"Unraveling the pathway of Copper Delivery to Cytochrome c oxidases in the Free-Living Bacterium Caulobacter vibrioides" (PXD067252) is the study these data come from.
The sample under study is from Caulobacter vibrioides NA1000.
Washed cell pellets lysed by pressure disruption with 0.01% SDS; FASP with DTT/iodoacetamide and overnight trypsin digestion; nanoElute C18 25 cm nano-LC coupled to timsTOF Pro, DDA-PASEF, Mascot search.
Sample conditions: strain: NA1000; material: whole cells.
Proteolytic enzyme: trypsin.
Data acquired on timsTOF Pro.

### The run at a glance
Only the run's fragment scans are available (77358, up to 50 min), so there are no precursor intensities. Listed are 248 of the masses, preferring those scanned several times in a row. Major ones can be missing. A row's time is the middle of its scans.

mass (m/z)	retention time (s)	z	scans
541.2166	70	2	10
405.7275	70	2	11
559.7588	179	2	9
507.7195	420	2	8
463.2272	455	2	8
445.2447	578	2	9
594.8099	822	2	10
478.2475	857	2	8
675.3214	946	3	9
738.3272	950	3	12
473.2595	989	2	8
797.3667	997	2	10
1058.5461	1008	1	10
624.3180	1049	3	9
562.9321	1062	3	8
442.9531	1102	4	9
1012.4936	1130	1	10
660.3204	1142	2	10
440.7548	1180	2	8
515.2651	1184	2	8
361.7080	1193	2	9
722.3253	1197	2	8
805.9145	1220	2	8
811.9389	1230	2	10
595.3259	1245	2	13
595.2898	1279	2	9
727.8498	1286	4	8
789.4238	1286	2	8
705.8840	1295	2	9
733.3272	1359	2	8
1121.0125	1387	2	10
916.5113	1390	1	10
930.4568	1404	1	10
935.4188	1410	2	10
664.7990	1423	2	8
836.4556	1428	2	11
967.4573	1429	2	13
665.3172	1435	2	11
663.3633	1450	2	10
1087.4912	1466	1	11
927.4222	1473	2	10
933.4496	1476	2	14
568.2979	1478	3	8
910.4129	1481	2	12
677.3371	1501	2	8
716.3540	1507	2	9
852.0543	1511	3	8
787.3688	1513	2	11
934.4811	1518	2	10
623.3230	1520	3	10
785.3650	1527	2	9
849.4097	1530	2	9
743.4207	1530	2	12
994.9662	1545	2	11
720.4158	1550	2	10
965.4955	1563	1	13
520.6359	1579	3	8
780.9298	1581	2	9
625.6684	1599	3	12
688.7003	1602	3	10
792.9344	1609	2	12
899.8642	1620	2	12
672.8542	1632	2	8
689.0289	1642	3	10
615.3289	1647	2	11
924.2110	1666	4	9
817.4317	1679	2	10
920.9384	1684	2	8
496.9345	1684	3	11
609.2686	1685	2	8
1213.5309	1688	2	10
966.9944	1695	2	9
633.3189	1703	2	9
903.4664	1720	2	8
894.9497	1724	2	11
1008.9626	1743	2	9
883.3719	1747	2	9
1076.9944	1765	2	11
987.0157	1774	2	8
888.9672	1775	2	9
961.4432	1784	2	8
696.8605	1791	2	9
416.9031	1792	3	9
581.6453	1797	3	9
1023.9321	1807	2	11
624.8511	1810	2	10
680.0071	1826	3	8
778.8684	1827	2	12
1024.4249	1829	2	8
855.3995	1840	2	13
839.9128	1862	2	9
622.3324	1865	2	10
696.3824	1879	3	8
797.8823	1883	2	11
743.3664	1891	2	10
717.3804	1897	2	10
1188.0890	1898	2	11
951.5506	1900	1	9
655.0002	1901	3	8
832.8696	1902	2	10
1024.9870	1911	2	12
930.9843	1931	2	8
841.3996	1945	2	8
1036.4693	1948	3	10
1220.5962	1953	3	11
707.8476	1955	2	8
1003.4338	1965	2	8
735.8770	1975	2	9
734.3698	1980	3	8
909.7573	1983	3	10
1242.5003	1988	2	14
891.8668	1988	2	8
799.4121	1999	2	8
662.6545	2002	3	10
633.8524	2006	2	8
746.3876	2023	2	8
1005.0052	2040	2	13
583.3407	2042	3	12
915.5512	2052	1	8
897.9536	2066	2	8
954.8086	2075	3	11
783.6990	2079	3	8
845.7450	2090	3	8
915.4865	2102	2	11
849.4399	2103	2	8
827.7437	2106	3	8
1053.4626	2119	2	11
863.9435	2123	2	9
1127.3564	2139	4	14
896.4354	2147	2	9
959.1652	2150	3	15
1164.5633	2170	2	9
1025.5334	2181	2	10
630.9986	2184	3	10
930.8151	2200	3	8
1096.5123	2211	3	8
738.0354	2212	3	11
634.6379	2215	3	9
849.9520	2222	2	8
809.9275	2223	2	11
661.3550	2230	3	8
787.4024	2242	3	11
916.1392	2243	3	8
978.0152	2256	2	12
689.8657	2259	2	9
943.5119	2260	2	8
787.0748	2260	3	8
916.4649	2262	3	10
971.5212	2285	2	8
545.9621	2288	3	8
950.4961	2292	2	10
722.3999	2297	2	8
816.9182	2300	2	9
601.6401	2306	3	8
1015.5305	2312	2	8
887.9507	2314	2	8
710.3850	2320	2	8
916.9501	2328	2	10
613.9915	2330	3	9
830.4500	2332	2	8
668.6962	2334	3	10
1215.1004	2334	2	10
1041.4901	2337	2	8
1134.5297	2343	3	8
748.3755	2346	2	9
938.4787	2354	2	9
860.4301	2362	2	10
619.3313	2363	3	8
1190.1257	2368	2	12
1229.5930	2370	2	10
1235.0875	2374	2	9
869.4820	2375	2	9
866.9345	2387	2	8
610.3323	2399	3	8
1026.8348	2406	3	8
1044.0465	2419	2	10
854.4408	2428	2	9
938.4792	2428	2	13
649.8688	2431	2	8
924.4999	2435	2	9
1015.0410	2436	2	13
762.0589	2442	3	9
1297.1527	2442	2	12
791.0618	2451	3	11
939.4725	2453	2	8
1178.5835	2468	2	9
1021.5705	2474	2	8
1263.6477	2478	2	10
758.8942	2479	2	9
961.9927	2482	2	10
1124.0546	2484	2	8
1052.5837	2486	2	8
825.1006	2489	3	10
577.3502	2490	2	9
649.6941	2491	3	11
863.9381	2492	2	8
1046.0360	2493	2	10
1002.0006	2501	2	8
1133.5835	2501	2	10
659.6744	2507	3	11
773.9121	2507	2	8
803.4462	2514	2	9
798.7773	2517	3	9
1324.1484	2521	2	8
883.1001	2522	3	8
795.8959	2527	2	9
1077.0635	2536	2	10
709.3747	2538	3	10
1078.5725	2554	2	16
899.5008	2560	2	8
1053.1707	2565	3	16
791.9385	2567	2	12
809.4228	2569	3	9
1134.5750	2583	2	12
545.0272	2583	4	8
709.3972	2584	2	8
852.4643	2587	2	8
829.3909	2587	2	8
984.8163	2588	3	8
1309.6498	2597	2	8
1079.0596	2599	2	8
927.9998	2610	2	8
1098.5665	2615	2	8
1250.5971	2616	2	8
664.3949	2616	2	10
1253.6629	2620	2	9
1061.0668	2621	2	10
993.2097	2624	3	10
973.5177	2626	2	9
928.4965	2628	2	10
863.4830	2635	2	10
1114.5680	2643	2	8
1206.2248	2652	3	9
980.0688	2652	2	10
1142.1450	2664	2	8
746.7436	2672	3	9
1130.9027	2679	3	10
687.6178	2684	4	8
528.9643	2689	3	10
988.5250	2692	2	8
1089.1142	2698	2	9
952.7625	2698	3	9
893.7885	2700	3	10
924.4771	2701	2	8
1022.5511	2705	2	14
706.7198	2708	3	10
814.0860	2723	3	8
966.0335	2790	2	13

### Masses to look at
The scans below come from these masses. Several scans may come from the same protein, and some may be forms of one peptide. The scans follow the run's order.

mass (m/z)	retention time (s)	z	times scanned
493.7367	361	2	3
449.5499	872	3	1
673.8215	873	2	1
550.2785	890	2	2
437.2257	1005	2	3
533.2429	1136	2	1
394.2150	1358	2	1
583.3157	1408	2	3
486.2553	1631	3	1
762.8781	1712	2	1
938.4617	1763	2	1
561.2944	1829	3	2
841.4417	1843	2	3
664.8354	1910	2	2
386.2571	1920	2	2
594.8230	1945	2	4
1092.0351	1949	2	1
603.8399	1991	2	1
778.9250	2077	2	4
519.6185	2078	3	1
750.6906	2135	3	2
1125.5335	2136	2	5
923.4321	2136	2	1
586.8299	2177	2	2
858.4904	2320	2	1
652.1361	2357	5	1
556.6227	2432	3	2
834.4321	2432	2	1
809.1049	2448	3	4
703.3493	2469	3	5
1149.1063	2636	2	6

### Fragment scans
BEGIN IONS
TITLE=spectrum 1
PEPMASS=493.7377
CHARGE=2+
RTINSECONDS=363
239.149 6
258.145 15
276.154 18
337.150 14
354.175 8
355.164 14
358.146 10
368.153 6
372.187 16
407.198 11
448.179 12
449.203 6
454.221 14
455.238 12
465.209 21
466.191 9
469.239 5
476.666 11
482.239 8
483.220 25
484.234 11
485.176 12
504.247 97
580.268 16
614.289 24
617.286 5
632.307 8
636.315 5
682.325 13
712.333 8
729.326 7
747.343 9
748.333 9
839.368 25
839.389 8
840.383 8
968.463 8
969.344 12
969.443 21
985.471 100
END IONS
Candidate: (-17.03)-QKDQPMEK
Match probability: 0.99
From: 2-oxoacid ferredoxin oxidoreductase Vor (vor, A0A0H3CCR2)
Peak annotations: {"258.145": "y2-H2O", "276.154": "y2", "337.150": "b3-H2O", "355.164": "b3", "358.146": "PME internal", "372.187": "KDQ internal", "407.198": "y3", "465.209": "b4-H2O", "466.191": "b4-NH3", "469.239": "KDQP internal", "483.220": "b4", "504.247": "y4", "580.268": "b5", "614.289": "y5-H2O", "632.307": "y5", "729.326": "y6-H2O", "747.343": "y6"}

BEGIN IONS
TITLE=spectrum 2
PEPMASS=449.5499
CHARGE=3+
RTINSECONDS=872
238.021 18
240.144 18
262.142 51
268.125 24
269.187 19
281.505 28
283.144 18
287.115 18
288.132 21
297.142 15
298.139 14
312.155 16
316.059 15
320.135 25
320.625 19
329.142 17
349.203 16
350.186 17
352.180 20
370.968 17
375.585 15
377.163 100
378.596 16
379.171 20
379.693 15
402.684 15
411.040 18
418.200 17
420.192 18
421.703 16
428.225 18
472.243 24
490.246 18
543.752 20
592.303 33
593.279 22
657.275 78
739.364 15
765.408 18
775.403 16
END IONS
Candidate: M(+15.99)RHSEVTLDDK
Match probability: 0.90
From: 2-oxoacid ferredoxin oxidoreductase Vor (vor, A0A0H3CCR2)
Peak annotations: {"240.144": "b2-CH4SO", "262.142": "y2", "287.115": "b2-NH3", "320.135": "b5-H2O 2+", "320.625": "b5-NH3 2+", "329.142": "b5 2+", "377.163": "y3", "420.192": "b7-H2O 2+", "472.243": "y4-H2O", "490.246": "y4", "593.279": "b5-CH4SO", "657.275": "b5"}

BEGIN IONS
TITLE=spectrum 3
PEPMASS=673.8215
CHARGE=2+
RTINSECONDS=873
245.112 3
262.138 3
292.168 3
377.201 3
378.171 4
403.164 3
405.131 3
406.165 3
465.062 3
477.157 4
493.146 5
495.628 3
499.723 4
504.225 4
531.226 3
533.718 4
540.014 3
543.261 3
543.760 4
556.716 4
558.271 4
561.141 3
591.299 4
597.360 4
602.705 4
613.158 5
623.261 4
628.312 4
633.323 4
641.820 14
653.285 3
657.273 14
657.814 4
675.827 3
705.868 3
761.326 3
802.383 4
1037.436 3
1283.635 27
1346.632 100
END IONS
Candidate: M(+15.99)RHSEVTLDDK
Match probability: 0.90
From: 2-oxoacid ferredoxin oxidoreductase Vor (vor, A0A0H3CCR2)
Peak annotations: {"245.112": "y2-NH3", "262.138": "y2", "377.201": "b3-CH4SO", "543.261": "b9 2+", "591.299": "y5", "641.820": "precursor-CH4SO 2+", "657.273": "b5", "802.383": "y7-NH3", "1346.632": "precursor"}

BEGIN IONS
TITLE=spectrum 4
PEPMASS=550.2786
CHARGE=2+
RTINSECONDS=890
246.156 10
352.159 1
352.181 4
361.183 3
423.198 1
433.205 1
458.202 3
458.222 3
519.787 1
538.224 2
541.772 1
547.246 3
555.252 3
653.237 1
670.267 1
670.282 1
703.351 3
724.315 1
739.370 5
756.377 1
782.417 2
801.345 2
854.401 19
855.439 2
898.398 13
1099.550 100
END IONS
Candidate: ALPDRADDAR
Match probability: 0.99
From: N-acyl-D-glucosamine 2-epimerase (CCNA_03732, A0A0H3CCZ1)
Peak annotations: {"246.156": "y2", "352.181": "y6 2+", "361.183": "y3", "458.202": "y4-H2O", "458.222": "y8 2+", "541.772": "precursor-NH3 2+", "547.246": "y5", "555.252": "PDRAD internal", "670.282": "PDRADD internal", "703.351": "y6", "739.370": "b7", "801.345": "y7-NH3", "854.401": "b8", "898.398": "y8-NH3", "1099.550": "precursor"}

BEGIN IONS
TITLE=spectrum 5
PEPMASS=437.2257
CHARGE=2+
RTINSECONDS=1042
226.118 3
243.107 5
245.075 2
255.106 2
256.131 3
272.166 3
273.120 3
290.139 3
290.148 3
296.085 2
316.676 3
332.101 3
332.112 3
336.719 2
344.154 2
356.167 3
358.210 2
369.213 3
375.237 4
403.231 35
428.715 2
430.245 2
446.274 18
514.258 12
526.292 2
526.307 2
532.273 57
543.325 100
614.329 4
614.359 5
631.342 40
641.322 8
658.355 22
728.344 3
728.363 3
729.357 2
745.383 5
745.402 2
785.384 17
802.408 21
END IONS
Candidate: AGNVELDR
Match probability: 0.99
From: Two-component response regulator protein (CCNA_01351, A0A0H3C6A7)
Peak annotations: {"243.107": "b3", "273.120": "y2-NH3", "290.148": "y2", "403.231": "y3", "428.715": "precursor-NH3 2+", "514.258": "y4-H2O", "532.273": "y4", "631.342": "y5", "728.363": "y6-NH3", "745.383": "y6", "785.384": "y7-NH3", "802.408": "y7"}
Likely interfering peptide: SEDPASIR (2+, m/z 437.72): b3 332.112, y3 375.237, y4 446.274, y5 543.325, y6 658.355

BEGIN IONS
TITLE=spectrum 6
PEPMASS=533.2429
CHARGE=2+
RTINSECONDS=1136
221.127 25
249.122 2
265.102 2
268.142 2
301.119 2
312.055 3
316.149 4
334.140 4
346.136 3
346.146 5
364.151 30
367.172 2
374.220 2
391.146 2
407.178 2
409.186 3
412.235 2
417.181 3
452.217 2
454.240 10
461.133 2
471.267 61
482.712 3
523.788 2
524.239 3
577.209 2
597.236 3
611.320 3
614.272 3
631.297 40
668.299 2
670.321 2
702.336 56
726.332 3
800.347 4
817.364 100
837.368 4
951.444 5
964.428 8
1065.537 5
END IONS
Candidate: TFDAC(+57.02)PAQR
Match probability: 0.99
From: 2-oxoacid ferredoxin oxidoreductase Vor (vor, A0A0H3CCR2)
Peak annotations: {"221.127": "a2", "249.122": "b2", "316.149": "y5 2+", "334.140": "FDA internal", "346.136": "b3-H2O", "364.151": "b3", "374.220": "y3", "409.186": "y7 2+", "417.181": "b4-H2O", "454.240": "y4-NH3", "471.267": "y4", "482.712": "y8 2+", "524.239": "precursor-H2O 2+", "577.209": "b5-H2O", "614.272": "y5-NH3", "631.297": "y5", "702.336": "y6", "800.347": "y7-NH3", "817.364": "y7", "964.428": "y8"}

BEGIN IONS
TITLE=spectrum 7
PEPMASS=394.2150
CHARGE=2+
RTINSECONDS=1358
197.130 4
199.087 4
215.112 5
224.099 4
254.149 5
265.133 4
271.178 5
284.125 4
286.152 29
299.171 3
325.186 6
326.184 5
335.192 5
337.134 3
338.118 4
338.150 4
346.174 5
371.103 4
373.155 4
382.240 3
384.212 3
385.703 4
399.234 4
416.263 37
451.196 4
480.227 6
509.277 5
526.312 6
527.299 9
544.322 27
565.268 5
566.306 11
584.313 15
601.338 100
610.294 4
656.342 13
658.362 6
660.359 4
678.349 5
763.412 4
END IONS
Candidate: WGQLAGR
Match probability: 0.95
From: N-acyl-D-glucosamine 2-epimerase (CCNA_03732, A0A0H3CCZ1)
Peak annotations: {"215.112": "y2-NH3", "286.152": "y3-NH3", "299.171": "GQL internal", "385.703": "precursor-NH3 2+", "399.234": "y4-NH3", "416.263": "y4", "527.299": "y5-NH3", "544.322": "y5", "584.313": "y6-NH3", "601.338": "y6"}

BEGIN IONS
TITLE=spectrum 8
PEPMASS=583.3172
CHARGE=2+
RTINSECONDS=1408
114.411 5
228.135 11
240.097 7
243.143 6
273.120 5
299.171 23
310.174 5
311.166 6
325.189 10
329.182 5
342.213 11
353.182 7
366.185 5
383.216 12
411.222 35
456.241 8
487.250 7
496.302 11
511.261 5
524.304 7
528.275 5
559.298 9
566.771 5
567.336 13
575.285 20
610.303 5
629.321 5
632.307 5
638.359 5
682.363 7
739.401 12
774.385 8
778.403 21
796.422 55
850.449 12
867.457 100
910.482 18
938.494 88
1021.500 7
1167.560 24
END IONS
Candidate: GAVAAGTNITYK
Match probability: 0.99
From: 2-oxoacid ferredoxin oxidoreductase Vor (vor, A0A0H3CCR2)
Peak annotations: {"228.135": "b3", "273.120": "GTN internal", "299.171": "b4", "310.174": "y2", "329.182": "TNI internal", "411.222": "y3", "524.304": "y4", "528.275": "b7", "638.359": "y5", "739.401": "y6", "778.403": "y7-H2O", "796.422": "y7", "867.457": "y8", "938.494": "y9"}
Likely interfering peptide: EQLDDALAHR (2+, m/z 584.29): y3 383.216, y4 496.302, y5 567.336, y6 682.363

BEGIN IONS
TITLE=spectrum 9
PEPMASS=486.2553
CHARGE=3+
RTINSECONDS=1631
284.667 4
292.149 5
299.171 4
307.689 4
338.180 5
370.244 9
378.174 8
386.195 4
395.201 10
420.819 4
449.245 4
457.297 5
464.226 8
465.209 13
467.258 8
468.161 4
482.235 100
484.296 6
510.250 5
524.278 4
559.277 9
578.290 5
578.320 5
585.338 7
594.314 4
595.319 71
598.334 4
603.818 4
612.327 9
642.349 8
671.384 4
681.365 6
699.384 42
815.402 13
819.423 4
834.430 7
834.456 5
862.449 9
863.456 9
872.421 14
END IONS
Candidate: KAGLNTGGYLSGYR
Match probability: 0.99
From: 2-oxoacid ferredoxin oxidoreductase Vor (vor, A0A0H3CCR2)
Peak annotations: {"338.180": "y2", "370.244": "b4", "378.174": "y3-NH3", "395.201": "y3", "464.226": "y4-H2O", "465.209": "y4-NH3", "467.258": "b5-NH3", "482.235": "y4", "484.296": "b5", "578.290": "y5-NH3", "585.338": "b6", "595.319": "y5", "642.349": "b7", "671.384": "a8", "681.365": "b8-H2O", "699.384": "b8", "815.402": "y7", "862.449": "b9", "863.456": "b9 13C", "872.421": "y8"}

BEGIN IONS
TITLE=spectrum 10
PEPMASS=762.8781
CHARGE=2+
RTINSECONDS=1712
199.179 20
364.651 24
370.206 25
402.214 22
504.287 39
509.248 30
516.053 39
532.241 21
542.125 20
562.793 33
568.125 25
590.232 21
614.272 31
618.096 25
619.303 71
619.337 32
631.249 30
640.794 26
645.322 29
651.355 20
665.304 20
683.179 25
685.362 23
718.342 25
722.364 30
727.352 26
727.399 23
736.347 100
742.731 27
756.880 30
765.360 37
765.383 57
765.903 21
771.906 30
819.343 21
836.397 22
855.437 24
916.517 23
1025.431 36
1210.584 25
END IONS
Candidate: LLYNDAVAM(+15.99)TGGQR
Match probability: 0.90
From: 2-oxoacid ferredoxin oxidoreductase Vor (vor, A0A0H3CCR2)
Peak annotations: {"199.179": "a2", "504.287": "b4", "619.303": "b5", "640.794": "y12-H2O 2+", "665.304": "y6", "718.342": "y7-H2O", "736.347": "y7"}

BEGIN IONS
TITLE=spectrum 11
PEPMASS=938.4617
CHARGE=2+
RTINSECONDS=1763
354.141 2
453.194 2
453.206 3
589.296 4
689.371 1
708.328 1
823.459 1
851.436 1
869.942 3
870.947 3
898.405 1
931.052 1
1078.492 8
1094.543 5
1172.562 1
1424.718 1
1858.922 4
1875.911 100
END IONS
Candidate: HSEVTLDDKYVLEDGR
Match probability: 0.90
From: 2-oxoacid ferredoxin oxidoreductase Vor (vor, A0A0H3CCR2)
Peak annotations: {"354.141": "b3", "453.206": "b4", "589.296": "y5", "851.436": "y7", "869.942": "y15 2+", "1094.543": "y9", "1875.911": "precursor"}

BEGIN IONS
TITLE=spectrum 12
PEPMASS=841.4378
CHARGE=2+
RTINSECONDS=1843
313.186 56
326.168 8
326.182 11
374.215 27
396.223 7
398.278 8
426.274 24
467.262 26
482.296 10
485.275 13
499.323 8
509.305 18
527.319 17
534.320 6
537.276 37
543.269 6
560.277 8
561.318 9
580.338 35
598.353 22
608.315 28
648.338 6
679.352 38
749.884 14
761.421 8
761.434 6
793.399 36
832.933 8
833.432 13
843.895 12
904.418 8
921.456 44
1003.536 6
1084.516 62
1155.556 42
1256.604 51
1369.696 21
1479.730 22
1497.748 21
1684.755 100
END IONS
Candidate: IAQLTAYQNAAYAQR
Match probability: 0.99
From: 2-oxoacid ferredoxin oxidoreductase Vor (vor, A0A0H3CCR2)
Peak annotations: {"313.186": "b3", "374.215": "y3", "398.278": "a4", "426.274": "b4", "499.323": "a5", "509.305": "b5-H2O", "527.319": "b5", "537.276": "y4", "580.338": "b6-H2O", "598.353": "b6", "608.315": "y5", "679.352": "y6", "761.421": "b7", "793.399": "y7", "832.933": "precursor-NH3 2+", "833.432": "precursor-NH3 2+ 13C", "904.418": "y8-NH3", "921.456": "y8", "1084.516": "y9", "1155.556": "y10", "1256.604": "y11", "1369.696": "y12", "1479.730": "y13-H2O", "1497.748": "y13"}

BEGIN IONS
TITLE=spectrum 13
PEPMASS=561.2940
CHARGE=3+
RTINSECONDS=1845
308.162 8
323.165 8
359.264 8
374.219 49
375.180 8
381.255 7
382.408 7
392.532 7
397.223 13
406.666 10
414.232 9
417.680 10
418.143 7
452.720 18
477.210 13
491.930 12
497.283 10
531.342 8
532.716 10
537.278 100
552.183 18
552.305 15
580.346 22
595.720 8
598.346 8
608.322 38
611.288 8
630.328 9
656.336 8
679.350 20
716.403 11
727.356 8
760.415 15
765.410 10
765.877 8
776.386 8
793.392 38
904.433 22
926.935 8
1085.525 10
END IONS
The same neutral mass as scan 12, at another charge and at about the same time. The peaks in common include scan 12's b6, y3, y4, y5, y6 and y7.
Candidate: IAQLTAYQNAAYAQR
Match probability: 0.90
From: 2-oxoacid ferredoxin oxidoreductase Vor (vor, A0A0H3CCR2)
Peak annotations: {"374.219": "y3", "414.232": "AQLT internal", "452.720": "y8-NH3 2+", "477.210": "AYQN internal", "537.278": "y4", "580.346": "b6-H2O", "598.346": "b6", "608.322": "y5", "679.350": "y6", "776.386": "y14-NH3 2+", "793.392": "y7", "904.433": "y8-NH3"}

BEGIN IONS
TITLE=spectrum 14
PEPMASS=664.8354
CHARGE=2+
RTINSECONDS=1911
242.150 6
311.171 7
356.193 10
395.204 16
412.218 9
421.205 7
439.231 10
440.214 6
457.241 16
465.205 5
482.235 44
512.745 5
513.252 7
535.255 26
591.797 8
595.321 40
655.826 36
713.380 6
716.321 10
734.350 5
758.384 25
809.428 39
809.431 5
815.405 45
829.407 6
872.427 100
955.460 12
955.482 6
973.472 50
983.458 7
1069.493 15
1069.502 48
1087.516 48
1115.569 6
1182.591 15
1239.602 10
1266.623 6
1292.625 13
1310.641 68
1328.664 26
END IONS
Relative to scan 9, the neutral mass is about 128.09 Da lighter. Shared peaks include scan 9's y3, y4, y5, y7 and y8. Moved by the same mass: that scan's b4 to 242.150 (b3 here), b6 to 457.241 (b5 here), b9 to 734.350 (b8 here).
Candidate: AGLNTGGYLSGYR
Match probability: 0.99
From: 2-oxoacid ferredoxin oxidoreductase Vor (vor, A0A0H3CCR2)
Peak annotations: {"242.150": "b3", "356.193": "b4", "395.204": "y3", "439.231": "b5-H2O", "440.214": "b5-NH3", "457.241": "b5", "465.205": "y4-NH3", "482.235": "y4", "535.255": "y10-H2O 2+", "591.797": "y11-H2O 2+", "595.321": "y5", "655.826": "precursor-H2O 2+", "734.350": "b8", "758.384": "y6", "815.405": "y7", "872.427": "y8", "955.460": "y9-H2O", "973.472": "y9", "1069.502": "y10-H2O", "1087.516": "y10", "1182.591": "y11-H2O", "1239.602": "y12-H2O", "1328.664": "precursor"}

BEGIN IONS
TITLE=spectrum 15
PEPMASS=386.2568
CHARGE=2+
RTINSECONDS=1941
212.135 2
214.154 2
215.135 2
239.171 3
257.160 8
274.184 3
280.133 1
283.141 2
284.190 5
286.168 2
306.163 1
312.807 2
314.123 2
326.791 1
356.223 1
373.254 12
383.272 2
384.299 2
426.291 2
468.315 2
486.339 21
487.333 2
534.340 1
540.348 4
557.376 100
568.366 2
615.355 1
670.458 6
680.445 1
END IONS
Candidate: TLALVVR
Match probability: 0.99
From: N-acyl-D-glucosamine 2-epimerase (CCNA_03732, A0A0H3CCZ1)
Peak annotations: {"215.135": "b2", "257.160": "y2-NH3", "274.184": "y2", "356.223": "y3-NH3", "373.254": "y3", "486.339": "y4", "540.348": "y5-NH3", "557.376": "y5", "670.458": "y6"}

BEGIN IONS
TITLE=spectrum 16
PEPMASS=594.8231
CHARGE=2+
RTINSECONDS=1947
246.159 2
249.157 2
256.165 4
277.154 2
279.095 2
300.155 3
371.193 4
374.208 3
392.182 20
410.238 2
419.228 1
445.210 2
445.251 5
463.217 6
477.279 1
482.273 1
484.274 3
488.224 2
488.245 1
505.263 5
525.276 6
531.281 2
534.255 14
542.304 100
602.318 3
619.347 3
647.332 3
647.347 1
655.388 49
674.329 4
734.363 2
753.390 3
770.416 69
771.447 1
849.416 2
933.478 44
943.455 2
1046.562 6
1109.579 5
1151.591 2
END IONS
Candidate: AALYDLPAQAR
Match probability: 0.99
From: 2-oxoacid ferredoxin oxidoreductase Vor (vor, A0A0H3CCR2)
Peak annotations: {"249.157": "LY-CO internal", "256.165": "b3", "277.154": "LY internal", "279.095": "YD internal", "392.182": "LYD internal", "410.238": "LPAQ internal", "419.228": "b4", "445.251": "y4", "463.217": "ALYD internal", "505.263": "LYDL internal", "525.276": "y5-NH3", "534.255": "b5", "542.304": "y5", "655.388": "y6", "753.390": "y7-NH3", "770.416": "y7", "933.478": "y8", "1046.562": "y9"}

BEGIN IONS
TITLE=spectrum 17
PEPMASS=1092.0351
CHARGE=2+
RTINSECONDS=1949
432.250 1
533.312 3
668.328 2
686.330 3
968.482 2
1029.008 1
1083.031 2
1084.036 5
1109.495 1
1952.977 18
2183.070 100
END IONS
Candidate: ETPGTTVLLYDQTC(+57.02)ATEKR
Match probability: 0.60
From: 2-oxoacid ferredoxin oxidoreductase Vor (vor, A0A0H3CCR2), if the peptide is right
Peak annotations: {"432.250": "y3", "533.312": "y4", "668.328": "b7-H2O", "686.330": "b7", "968.482": "y17-NH3 2+", "1083.031": "precursor-H2O 2+", "1952.977": "y17", "2183.070": "precursor"}

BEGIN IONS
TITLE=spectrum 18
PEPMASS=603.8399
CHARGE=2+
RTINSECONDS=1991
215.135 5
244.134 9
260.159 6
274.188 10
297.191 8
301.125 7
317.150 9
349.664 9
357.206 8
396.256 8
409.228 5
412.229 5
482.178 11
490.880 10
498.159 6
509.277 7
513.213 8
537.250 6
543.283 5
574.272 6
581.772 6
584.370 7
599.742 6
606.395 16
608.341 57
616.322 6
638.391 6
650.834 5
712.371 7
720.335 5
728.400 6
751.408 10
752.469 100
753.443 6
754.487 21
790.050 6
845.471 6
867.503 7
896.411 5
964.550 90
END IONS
Candidate: LEPDPAKVPIGA
Match probability: 0.70
Other contenders: LEPDPAKVPLGA - 0.30
I/L variants: identical fragment masses.
From: Two-component response regulator protein (CCNA_01351, A0A0H3C6A7)
Peak annotations under the best match: {"215.135": "a2", "260.159": "y3", "297.191": "PAK internal", "357.206": "y4", "509.277": "PDPAK internal", "584.370": "y6", "608.341": "PDPAKV internal", "638.391": "y7-NH3", "751.408": "b7", "752.469": "y8", "867.503": "y9", "964.550": "y10"}

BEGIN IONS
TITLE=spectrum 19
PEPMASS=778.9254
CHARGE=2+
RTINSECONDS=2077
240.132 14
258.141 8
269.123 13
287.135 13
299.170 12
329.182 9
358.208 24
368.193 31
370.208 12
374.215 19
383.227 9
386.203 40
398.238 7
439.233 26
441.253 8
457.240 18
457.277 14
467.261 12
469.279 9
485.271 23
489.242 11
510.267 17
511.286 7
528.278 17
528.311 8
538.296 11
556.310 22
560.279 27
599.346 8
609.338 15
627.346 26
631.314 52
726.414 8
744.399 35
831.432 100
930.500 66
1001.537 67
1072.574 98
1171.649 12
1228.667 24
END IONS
Candidate: VSAAGVAAVSLAADQAR
Match probability: 0.99
From: 2-oxoacid ferredoxin oxidoreductase Vor (vor, A0A0H3CCR2)
Peak annotations: {"240.132": "b3-H2O", "258.141": "b3", "287.135": "SAAG internal", "299.170": "AAGV internal", "329.182": "b4", "358.208": "a5", "368.193": "b5-H2O", "374.215": "y3", "386.203": "b5", "457.240": "y9-NH3 2+", "457.277": "a6", "467.261": "b6-H2O", "485.271": "b6", "489.242": "y4", "528.278": "y11-NH3 2+", "528.311": "a7", "538.296": "b7-H2O", "556.310": "b7", "560.279": "y5", "609.338": "b8-H2O", "627.346": "b8", "631.314": "y6", "726.414": "b9", "744.399": "y7", "831.432": "y8", "930.500": "y9", "1001.537": "y10", "1072.574": "y11", "1171.649": "y12", "1228.667": "y13"}

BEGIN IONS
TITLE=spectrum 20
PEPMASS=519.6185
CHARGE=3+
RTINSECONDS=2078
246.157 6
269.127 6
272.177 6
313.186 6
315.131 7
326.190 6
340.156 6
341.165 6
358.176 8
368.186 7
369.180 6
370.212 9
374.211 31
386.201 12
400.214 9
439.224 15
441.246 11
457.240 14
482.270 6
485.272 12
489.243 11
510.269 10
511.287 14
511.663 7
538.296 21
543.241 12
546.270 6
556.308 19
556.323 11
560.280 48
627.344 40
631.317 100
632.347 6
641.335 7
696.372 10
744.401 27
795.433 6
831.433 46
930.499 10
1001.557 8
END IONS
Same neutral mass as scan 19, at another charge and at about the same time. The peaks in common include that scan's b8, y3, y4, y5, y6, y7, y8 and y9.
Candidate: VSAAGVAAVSLAADQAR
Match probability: 0.99
From: 2-oxoacid ferredoxin oxidoreductase Vor (vor, A0A0H3CCR2)
Peak annotations: {"246.157": "y2", "315.131": "ADQ internal", "374.211": "y3", "386.201": "b5", "457.240": "y9-NH3 2+", "485.272": "b6", "489.243": "y4", "538.296": "b7-H2O", "556.308": "b7", "560.280": "y5", "627.344": "b8", "631.317": "y6", "744.401": "y7", "795.433": "b10-H2O", "831.433": "y8", "930.499": "y9"}

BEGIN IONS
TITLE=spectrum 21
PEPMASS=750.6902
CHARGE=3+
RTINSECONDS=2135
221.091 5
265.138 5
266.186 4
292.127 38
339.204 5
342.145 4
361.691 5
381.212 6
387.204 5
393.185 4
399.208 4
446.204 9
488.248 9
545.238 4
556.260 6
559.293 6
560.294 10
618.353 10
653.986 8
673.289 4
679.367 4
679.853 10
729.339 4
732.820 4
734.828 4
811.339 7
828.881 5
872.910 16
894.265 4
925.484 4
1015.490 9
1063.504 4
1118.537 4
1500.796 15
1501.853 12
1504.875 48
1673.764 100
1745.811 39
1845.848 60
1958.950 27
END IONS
Candidate: GYALTAPLTEDGHIDEGEYAK
Match probability: 0.90
From: Uncharacterized protein (CCNA_01520, A0A0H3C9L7)
Peak annotations: {"221.091": "b2", "292.127": "b3", "381.212": "y3", "387.204": "b4-H2O", "488.248": "b5-H2O", "556.260": "PLTED internal", "559.293": "b6-H2O", "673.289": "y12-NH3 2+", "811.339": "y7", "828.881": "y15-NH3 2+", "872.910": "y16 2+", "1015.490": "y19 2+", "1673.764": "y15", "1845.848": "y17", "1958.950": "y18"}

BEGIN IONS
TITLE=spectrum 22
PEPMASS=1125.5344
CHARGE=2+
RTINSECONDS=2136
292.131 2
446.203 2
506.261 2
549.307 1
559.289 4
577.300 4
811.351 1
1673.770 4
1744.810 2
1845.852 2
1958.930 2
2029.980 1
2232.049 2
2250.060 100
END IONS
The same neutral mass as scan 21, in a different charge state and at about the same time. The peaks in common include scan 21's b3, y7, y15, y17 and y18.
Candidate: GYALTAPLTEDGHIDEGEYAK
Match probability: 0.90
From: Uncharacterized protein (CCNA_01520, A0A0H3C9L7)
Peak annotations: {"292.131": "b3", "506.261": "b5", "549.307": "a6", "559.289": "b6-H2O", "577.300": "b6", "811.351": "y7", "1673.770": "y15", "1744.810": "y16", "1845.852": "y17", "1958.930": "y18", "2029.980": "y19", "2250.060": "precursor"}

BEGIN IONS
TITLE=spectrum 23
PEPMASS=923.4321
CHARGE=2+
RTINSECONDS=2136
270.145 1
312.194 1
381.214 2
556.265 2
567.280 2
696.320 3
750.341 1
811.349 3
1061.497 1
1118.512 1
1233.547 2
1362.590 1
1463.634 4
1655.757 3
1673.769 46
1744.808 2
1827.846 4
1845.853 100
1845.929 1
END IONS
Relative to scan 21, this peptide measures about 404.20 Da lighter. Recurring here: scan 21's y3, y7 and y15.
Candidate: TAPLTEDGHIDEGEYAK
Match probability: 0.99
From: Uncharacterized protein (CCNA_01520, A0A0H3C9L7)
Peak annotations: {"270.145": "b3", "312.194": "PLT internal", "381.214": "y3", "556.265": "PLTED internal", "567.280": "y5", "696.320": "y6", "811.349": "y7", "1061.497": "y9", "1118.512": "y10", "1233.547": "y11", "1362.590": "y12", "1463.634": "y13", "1655.757": "y15-H2O", "1673.769": "y15", "1744.808": "y16", "1845.853": "precursor"}

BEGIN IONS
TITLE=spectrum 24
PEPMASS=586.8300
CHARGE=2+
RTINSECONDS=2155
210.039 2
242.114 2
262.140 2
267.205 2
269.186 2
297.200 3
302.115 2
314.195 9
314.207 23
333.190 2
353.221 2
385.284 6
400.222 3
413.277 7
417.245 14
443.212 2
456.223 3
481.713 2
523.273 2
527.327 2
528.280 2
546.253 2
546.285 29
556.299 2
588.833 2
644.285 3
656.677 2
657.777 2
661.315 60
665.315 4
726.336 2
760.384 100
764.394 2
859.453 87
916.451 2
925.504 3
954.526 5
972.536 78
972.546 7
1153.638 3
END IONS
Candidate: TVIVVDELER
Match probability: 0.99
From: 2-oxoacid ferredoxin oxidoreductase Vor (vor, A0A0H3CCR2)
Peak annotations: {"314.207": "b3", "385.284": "a4", "400.222": "y3-NH3", "413.277": "b4", "417.245": "y3", "443.212": "VVDE internal", "528.280": "y4-H2O", "546.285": "y4", "644.285": "y5-NH3", "661.315": "y5", "760.384": "y6", "859.453": "y7", "954.526": "y8-H2O", "972.536": "y8"}

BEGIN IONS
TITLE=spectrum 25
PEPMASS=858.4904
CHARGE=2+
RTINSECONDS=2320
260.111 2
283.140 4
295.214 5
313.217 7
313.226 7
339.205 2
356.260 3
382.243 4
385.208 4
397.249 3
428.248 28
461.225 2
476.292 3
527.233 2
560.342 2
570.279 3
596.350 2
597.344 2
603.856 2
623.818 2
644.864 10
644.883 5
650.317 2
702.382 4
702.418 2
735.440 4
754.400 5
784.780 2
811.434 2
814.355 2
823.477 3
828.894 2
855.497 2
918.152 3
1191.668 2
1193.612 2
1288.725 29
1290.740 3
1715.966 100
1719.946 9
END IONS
Candidate: AKIDPPLASSFITTVR
Match probability: 0.90
From: Two-component response regulator protein (CCNA_01351, A0A0H3C6A7)
Peak annotations: {"295.214": "b3-H2O", "313.226": "b3", "428.248": "b4", "476.292": "y4", "596.350": "y11 2+", "644.864": "y12 2+", "702.382": "y13 2+", "735.440": "b7", "823.477": "y7", "1191.668": "y11", "1288.725": "y12", "1715.966": "precursor"}

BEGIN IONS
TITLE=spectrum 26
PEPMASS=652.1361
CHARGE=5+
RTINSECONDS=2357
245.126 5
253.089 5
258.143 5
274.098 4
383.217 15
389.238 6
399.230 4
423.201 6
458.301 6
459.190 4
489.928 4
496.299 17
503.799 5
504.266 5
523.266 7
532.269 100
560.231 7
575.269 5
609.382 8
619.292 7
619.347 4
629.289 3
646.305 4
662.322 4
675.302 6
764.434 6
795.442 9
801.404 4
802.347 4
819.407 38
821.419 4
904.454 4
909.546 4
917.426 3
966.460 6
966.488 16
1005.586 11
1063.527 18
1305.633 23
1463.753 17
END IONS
Candidate: VAHDPSTLTVKEDTTPTPETMPLDALIAHR
Match probability: 0.90
From: 2-oxoacid ferredoxin oxidoreductase Vor (vor, A0A0H3CCR2)
Peak annotations: {"383.217": "y3", "423.201": "b4", "459.190": "PETM internal", "496.299": "y4", "609.382": "y5", "619.347": "y11 2+", "795.442": "y7", "821.419": "b8", "904.454": "b9-H2O", "1005.586": "y9", "1463.753": "y13"}

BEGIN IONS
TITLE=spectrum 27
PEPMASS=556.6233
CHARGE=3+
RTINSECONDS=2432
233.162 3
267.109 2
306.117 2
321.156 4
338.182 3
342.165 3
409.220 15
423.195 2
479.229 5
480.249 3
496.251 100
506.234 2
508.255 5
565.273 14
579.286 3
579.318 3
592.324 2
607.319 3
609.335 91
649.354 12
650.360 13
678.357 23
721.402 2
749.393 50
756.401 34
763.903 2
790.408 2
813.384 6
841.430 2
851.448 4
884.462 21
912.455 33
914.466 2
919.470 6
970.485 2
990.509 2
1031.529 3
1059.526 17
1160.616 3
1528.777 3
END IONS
Candidate: AAVEHGLAYFLSAYR
Match probability: 0.99
From: N-acyl-D-glucosamine 2-epimerase (CCNA_03732, A0A0H3CCZ1)
Peak annotations: {"267.109": "EH internal", "321.156": "y2-NH3", "338.182": "y2", "409.220": "y3", "479.229": "y4-NH3", "496.251": "y4", "508.255": "b5", "565.273": "b6", "609.335": "y5", "650.360": "a7", "678.357": "b7", "721.402": "a8", "749.393": "b8", "756.401": "y6", "790.408": "y14-NH3 2+", "884.462": "a9", "912.455": "b9", "919.470": "y7", "990.509": "y8", "1031.529": "a10", "1059.526": "b10", "1160.616": "y10"}

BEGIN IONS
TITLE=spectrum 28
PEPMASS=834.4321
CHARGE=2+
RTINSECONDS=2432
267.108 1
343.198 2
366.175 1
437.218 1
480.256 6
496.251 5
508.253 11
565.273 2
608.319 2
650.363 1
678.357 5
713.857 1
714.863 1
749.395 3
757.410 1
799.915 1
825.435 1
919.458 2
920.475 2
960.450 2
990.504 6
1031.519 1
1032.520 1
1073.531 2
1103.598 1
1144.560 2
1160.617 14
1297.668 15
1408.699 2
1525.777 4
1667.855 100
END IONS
The same neutral mass as scan 27, in a different charge state and at about the same time. The peaks in common include scan 27's b5, b6, b7, b8, y4, y8 and y10.
Candidate: AAVEHGLAYFLSAYR
Match probability: 0.99
From: N-acyl-D-glucosamine 2-epimerase (CCNA_03732, A0A0H3CCZ1)
Peak annotations: {"366.175": "VEH internal", "480.256": "a5", "496.251": "y4", "508.253": "b5", "565.273": "b6", "650.363": "a7", "678.357": "b7", "713.857": "y12 2+", "749.395": "b8", "990.504": "y8", "1103.598": "y9", "1160.617": "y10", "1297.668": "y11", "1408.699": "y12-H2O", "1525.777": "y13", "1667.855": "precursor"}
Likely interfering peptide: MTQDKADAVLALITPTTDYAHVK (3+, m/z 834.77): b9 960.450, y9 1031.519, b10 1073.531, b11 1144.560

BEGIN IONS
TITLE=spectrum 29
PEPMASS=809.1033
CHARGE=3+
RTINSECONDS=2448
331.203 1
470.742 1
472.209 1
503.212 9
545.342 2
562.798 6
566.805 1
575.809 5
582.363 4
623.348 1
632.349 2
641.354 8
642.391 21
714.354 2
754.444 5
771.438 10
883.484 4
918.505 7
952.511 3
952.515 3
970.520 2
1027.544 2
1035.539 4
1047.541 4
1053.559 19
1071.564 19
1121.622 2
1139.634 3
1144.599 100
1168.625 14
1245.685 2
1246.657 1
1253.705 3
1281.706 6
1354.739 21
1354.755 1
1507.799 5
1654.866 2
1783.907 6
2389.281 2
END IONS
Candidate: KTPAALTAESTPLPEFEPLTGVR
Match probability: 0.99
From: 2-oxoacid ferredoxin oxidoreductase Vor (vor, A0A0H3CCR2)
Peak annotations: {"331.203": "y3", "503.212": "PEFE internal", "545.342": "y5", "575.809": "b12-H2O 2+", "582.363": "b6", "632.349": "b13-H2O 2+", "641.354": "b13 2+", "642.391": "y6", "754.444": "b8", "771.438": "y7", "883.484": "b9", "918.505": "y8", "952.511": "b10-H2O", "970.520": "b10", "1047.541": "y9", "1053.559": "b11-H2O", "1071.564": "b11", "1144.599": "y10", "1168.625": "b12", "1253.705": "a13", "1281.706": "b13", "1354.739": "y12", "1507.799": "b15", "1654.866": "b16", "1783.907": "b17"}

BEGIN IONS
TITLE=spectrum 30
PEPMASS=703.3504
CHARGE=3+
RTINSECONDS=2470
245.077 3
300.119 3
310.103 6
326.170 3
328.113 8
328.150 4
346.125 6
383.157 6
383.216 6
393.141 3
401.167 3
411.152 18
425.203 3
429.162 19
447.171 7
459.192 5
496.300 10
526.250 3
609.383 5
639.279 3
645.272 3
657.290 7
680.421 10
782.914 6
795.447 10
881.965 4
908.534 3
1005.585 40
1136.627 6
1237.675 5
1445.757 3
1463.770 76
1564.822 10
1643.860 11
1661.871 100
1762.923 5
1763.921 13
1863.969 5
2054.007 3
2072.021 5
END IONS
Against scan 26, the neutral mass is about 1148.61 Da lighter. The peaks in common include scan 26's y3, y4, y5, y7, y9 and y13.
Candidate: EDTTPTPETMPLDALIAHR
Match probability: 0.99
From: 2-oxoacid ferredoxin oxidoreductase Vor (vor, A0A0H3CCR2)
Peak annotations: {"245.077": "b2", "326.170": "PLD internal", "328.113": "b3-H2O", "328.150": "TPE internal", "346.125": "b3", "383.216": "y3", "425.203": "PTPE internal", "429.162": "b4-H2O", "447.171": "b4", "459.192": "PETM internal", "496.300": "y4", "526.250": "PTPET internal", "609.383": "y5", "645.272": "b6", "657.290": "PTPETM internal", "680.421": "y6", "782.914": "y14 2+", "795.447": "y7", "881.965": "y16 2+", "908.534": "y8", "1005.585": "y9", "1136.627": "y10", "1237.675": "y11", "1445.757": "y13-H2O", "1463.770": "y13", "1564.822": "y14", "1643.860": "y15-H2O", "1661.871": "y15", "1762.923": "y16", "1863.969": "y17"}

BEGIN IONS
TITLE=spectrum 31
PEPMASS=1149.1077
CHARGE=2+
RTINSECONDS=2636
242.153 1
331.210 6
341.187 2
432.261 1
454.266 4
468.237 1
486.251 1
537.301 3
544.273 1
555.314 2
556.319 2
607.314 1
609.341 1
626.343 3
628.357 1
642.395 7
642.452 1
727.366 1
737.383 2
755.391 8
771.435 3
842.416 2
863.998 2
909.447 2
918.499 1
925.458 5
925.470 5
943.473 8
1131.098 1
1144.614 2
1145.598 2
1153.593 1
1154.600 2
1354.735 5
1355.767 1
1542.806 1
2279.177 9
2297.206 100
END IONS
Against scan 29, this peptide measures about 128.09 Da lighter. Shared peaks include scan 29's y3, y6, y7, y8, y10 and y12. Shifted by that mass: that scan's b6 to 454.266 (b5 here), b8 to 626.343 (b7 here), b9 to 755.391 (b8 here), b10 to 842.416 (b9 here), b11 to 943.473 (b10 here).
Candidate: TPAALTAESTPLPEFEPLTGVR
Match probability: 0.99
From: 2-oxoacid ferredoxin oxidoreductase Vor (vor, A0A0H3CCR2)
Peak annotations: {"242.153": "a3", "331.210": "y3", "341.187": "b4", "432.261": "y4", "454.266": "b5", "537.301": "b6-H2O", "555.314": "b6", "626.343": "b7", "642.395": "y6", "737.383": "b8-H2O", "755.391": "b8", "771.435": "y7", "842.416": "b9", "918.499": "y8", "925.458": "b10-H2O", "943.473": "b10", "1144.614": "y10", "1153.593": "b12", "1154.600": "b12 13C", "1354.735": "y12", "1542.806": "y14", "2297.206": "precursor"}

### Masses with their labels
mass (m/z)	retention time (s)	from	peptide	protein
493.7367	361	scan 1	(-17.03)-QKDQPMEK	vor
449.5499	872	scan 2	M(+15.99)RHSEVTLDDK	vor
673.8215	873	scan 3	M(+15.99)RHSEVTLDDK	vor
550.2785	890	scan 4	ALPDRADDAR	N-acyl-D-glucosamine 2-epimerase (A0A0H3CCZ1)
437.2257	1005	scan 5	AGNVELDR	Two-component response regulator protein (A0A0H3C6A7)
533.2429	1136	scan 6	TFDAC(+57.02)PAQR	vor
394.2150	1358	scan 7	WGQLAGR	N-acyl-D-glucosamine 2-epimerase (A0A0H3CCZ1)
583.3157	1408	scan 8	GAVAAGTNITYK	vor
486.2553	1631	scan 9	KAGLNTGGYLSGYR	vor
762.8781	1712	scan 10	LLYNDAVAM(+15.99)TGGQR	vor
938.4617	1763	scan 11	HSEVTLDDKYVLEDGR	vor
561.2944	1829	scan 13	IAQLTAYQNAAYAQR	vor
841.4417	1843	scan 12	IAQLTAYQNAAYAQR	vor
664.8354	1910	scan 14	AGLNTGGYLSGYR	vor
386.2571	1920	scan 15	TLALVVR	N-acyl-D-glucosamine 2-epimerase (A0A0H3CCZ1)
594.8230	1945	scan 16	AALYDLPAQAR	vor
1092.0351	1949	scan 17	ETPGTTVLLYDQTC(+57.02)ATEKR (uncertain)	vor, if the peptide is right
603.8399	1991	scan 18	LEPDPAKVPIGA (I or L uncertain)	Two-component response regulator protein (A0A0H3C6A7)
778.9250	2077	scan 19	VSAAGVAAVSLAADQAR	vor
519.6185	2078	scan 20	VSAAGVAAVSLAADQAR	vor
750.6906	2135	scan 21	GYALTAPLTEDGHIDEGEYAK	Uncharacterized protein (A0A0H3C9L7)
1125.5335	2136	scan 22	GYALTAPLTEDGHIDEGEYAK	Uncharacterized protein (A0A0H3C9L7)
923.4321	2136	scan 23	TAPLTEDGHIDEGEYAK	Uncharacterized protein (A0A0H3C9L7)
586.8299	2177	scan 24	TVIVVDELER	vor
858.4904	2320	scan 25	AKIDPPLASSFITTVR	Two-component response regulator protein (A0A0H3C6A7)
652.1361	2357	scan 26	VAHDPSTLTVKEDTTPTPETMPLDALIAHR	vor
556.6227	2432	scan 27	AAVEHGLAYFLSAYR	N-acyl-D-glucosamine 2-epimerase (A0A0H3CCZ1)
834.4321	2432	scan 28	AAVEHGLAYFLSAYR	N-acyl-D-glucosamine 2-epimerase (A0A0H3CCZ1)
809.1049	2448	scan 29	KTPAALTAESTPLPEFEPLTGVR	vor
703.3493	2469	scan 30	EDTTPTPETMPLDALIAHR	vor
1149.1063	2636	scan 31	TPAALTAESTPLPEFEPLTGVR	vor

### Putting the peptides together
- Scans 1, 2, 3, 6, 8, 9, 10, 11, 12, 13, 14, 16, 19, 20, 24, 26, 29, 30 and 31: 16 peptides of 2-oxoacid ferredoxin oxidoreductase Vor (vor, A0A0H3CCR2). These scans cover residues 1-18, 40-53, 237-244, 355-365, 415-431, 514-539, 561-570, 698-720, 850-858 and 915-959 of its 1146 residues. Scan 17 may belong here too.
- Scans 4, 7, 15, 27 and 28: 4 peptides of N-acyl-D-glucosamine 2-epimerase (CCNA_03732, A0A0H3CCZ1). These scans cover residues 80-94, 133-149 and 254-260 of its 386 residues.
- Scans 5, 18 and 25: 3 peptides of Two-component response regulator protein (CCNA_01351, A0A0H3C6A7). These scans cover residues 140-147, 210-225 and 231-242 of its 242 residues.
- Scans 21, 22 and 23: 2 peptides of Uncharacterized protein (CCNA_01520, A0A0H3C9L7). These scans cover residues 26-46 of its 124 residues.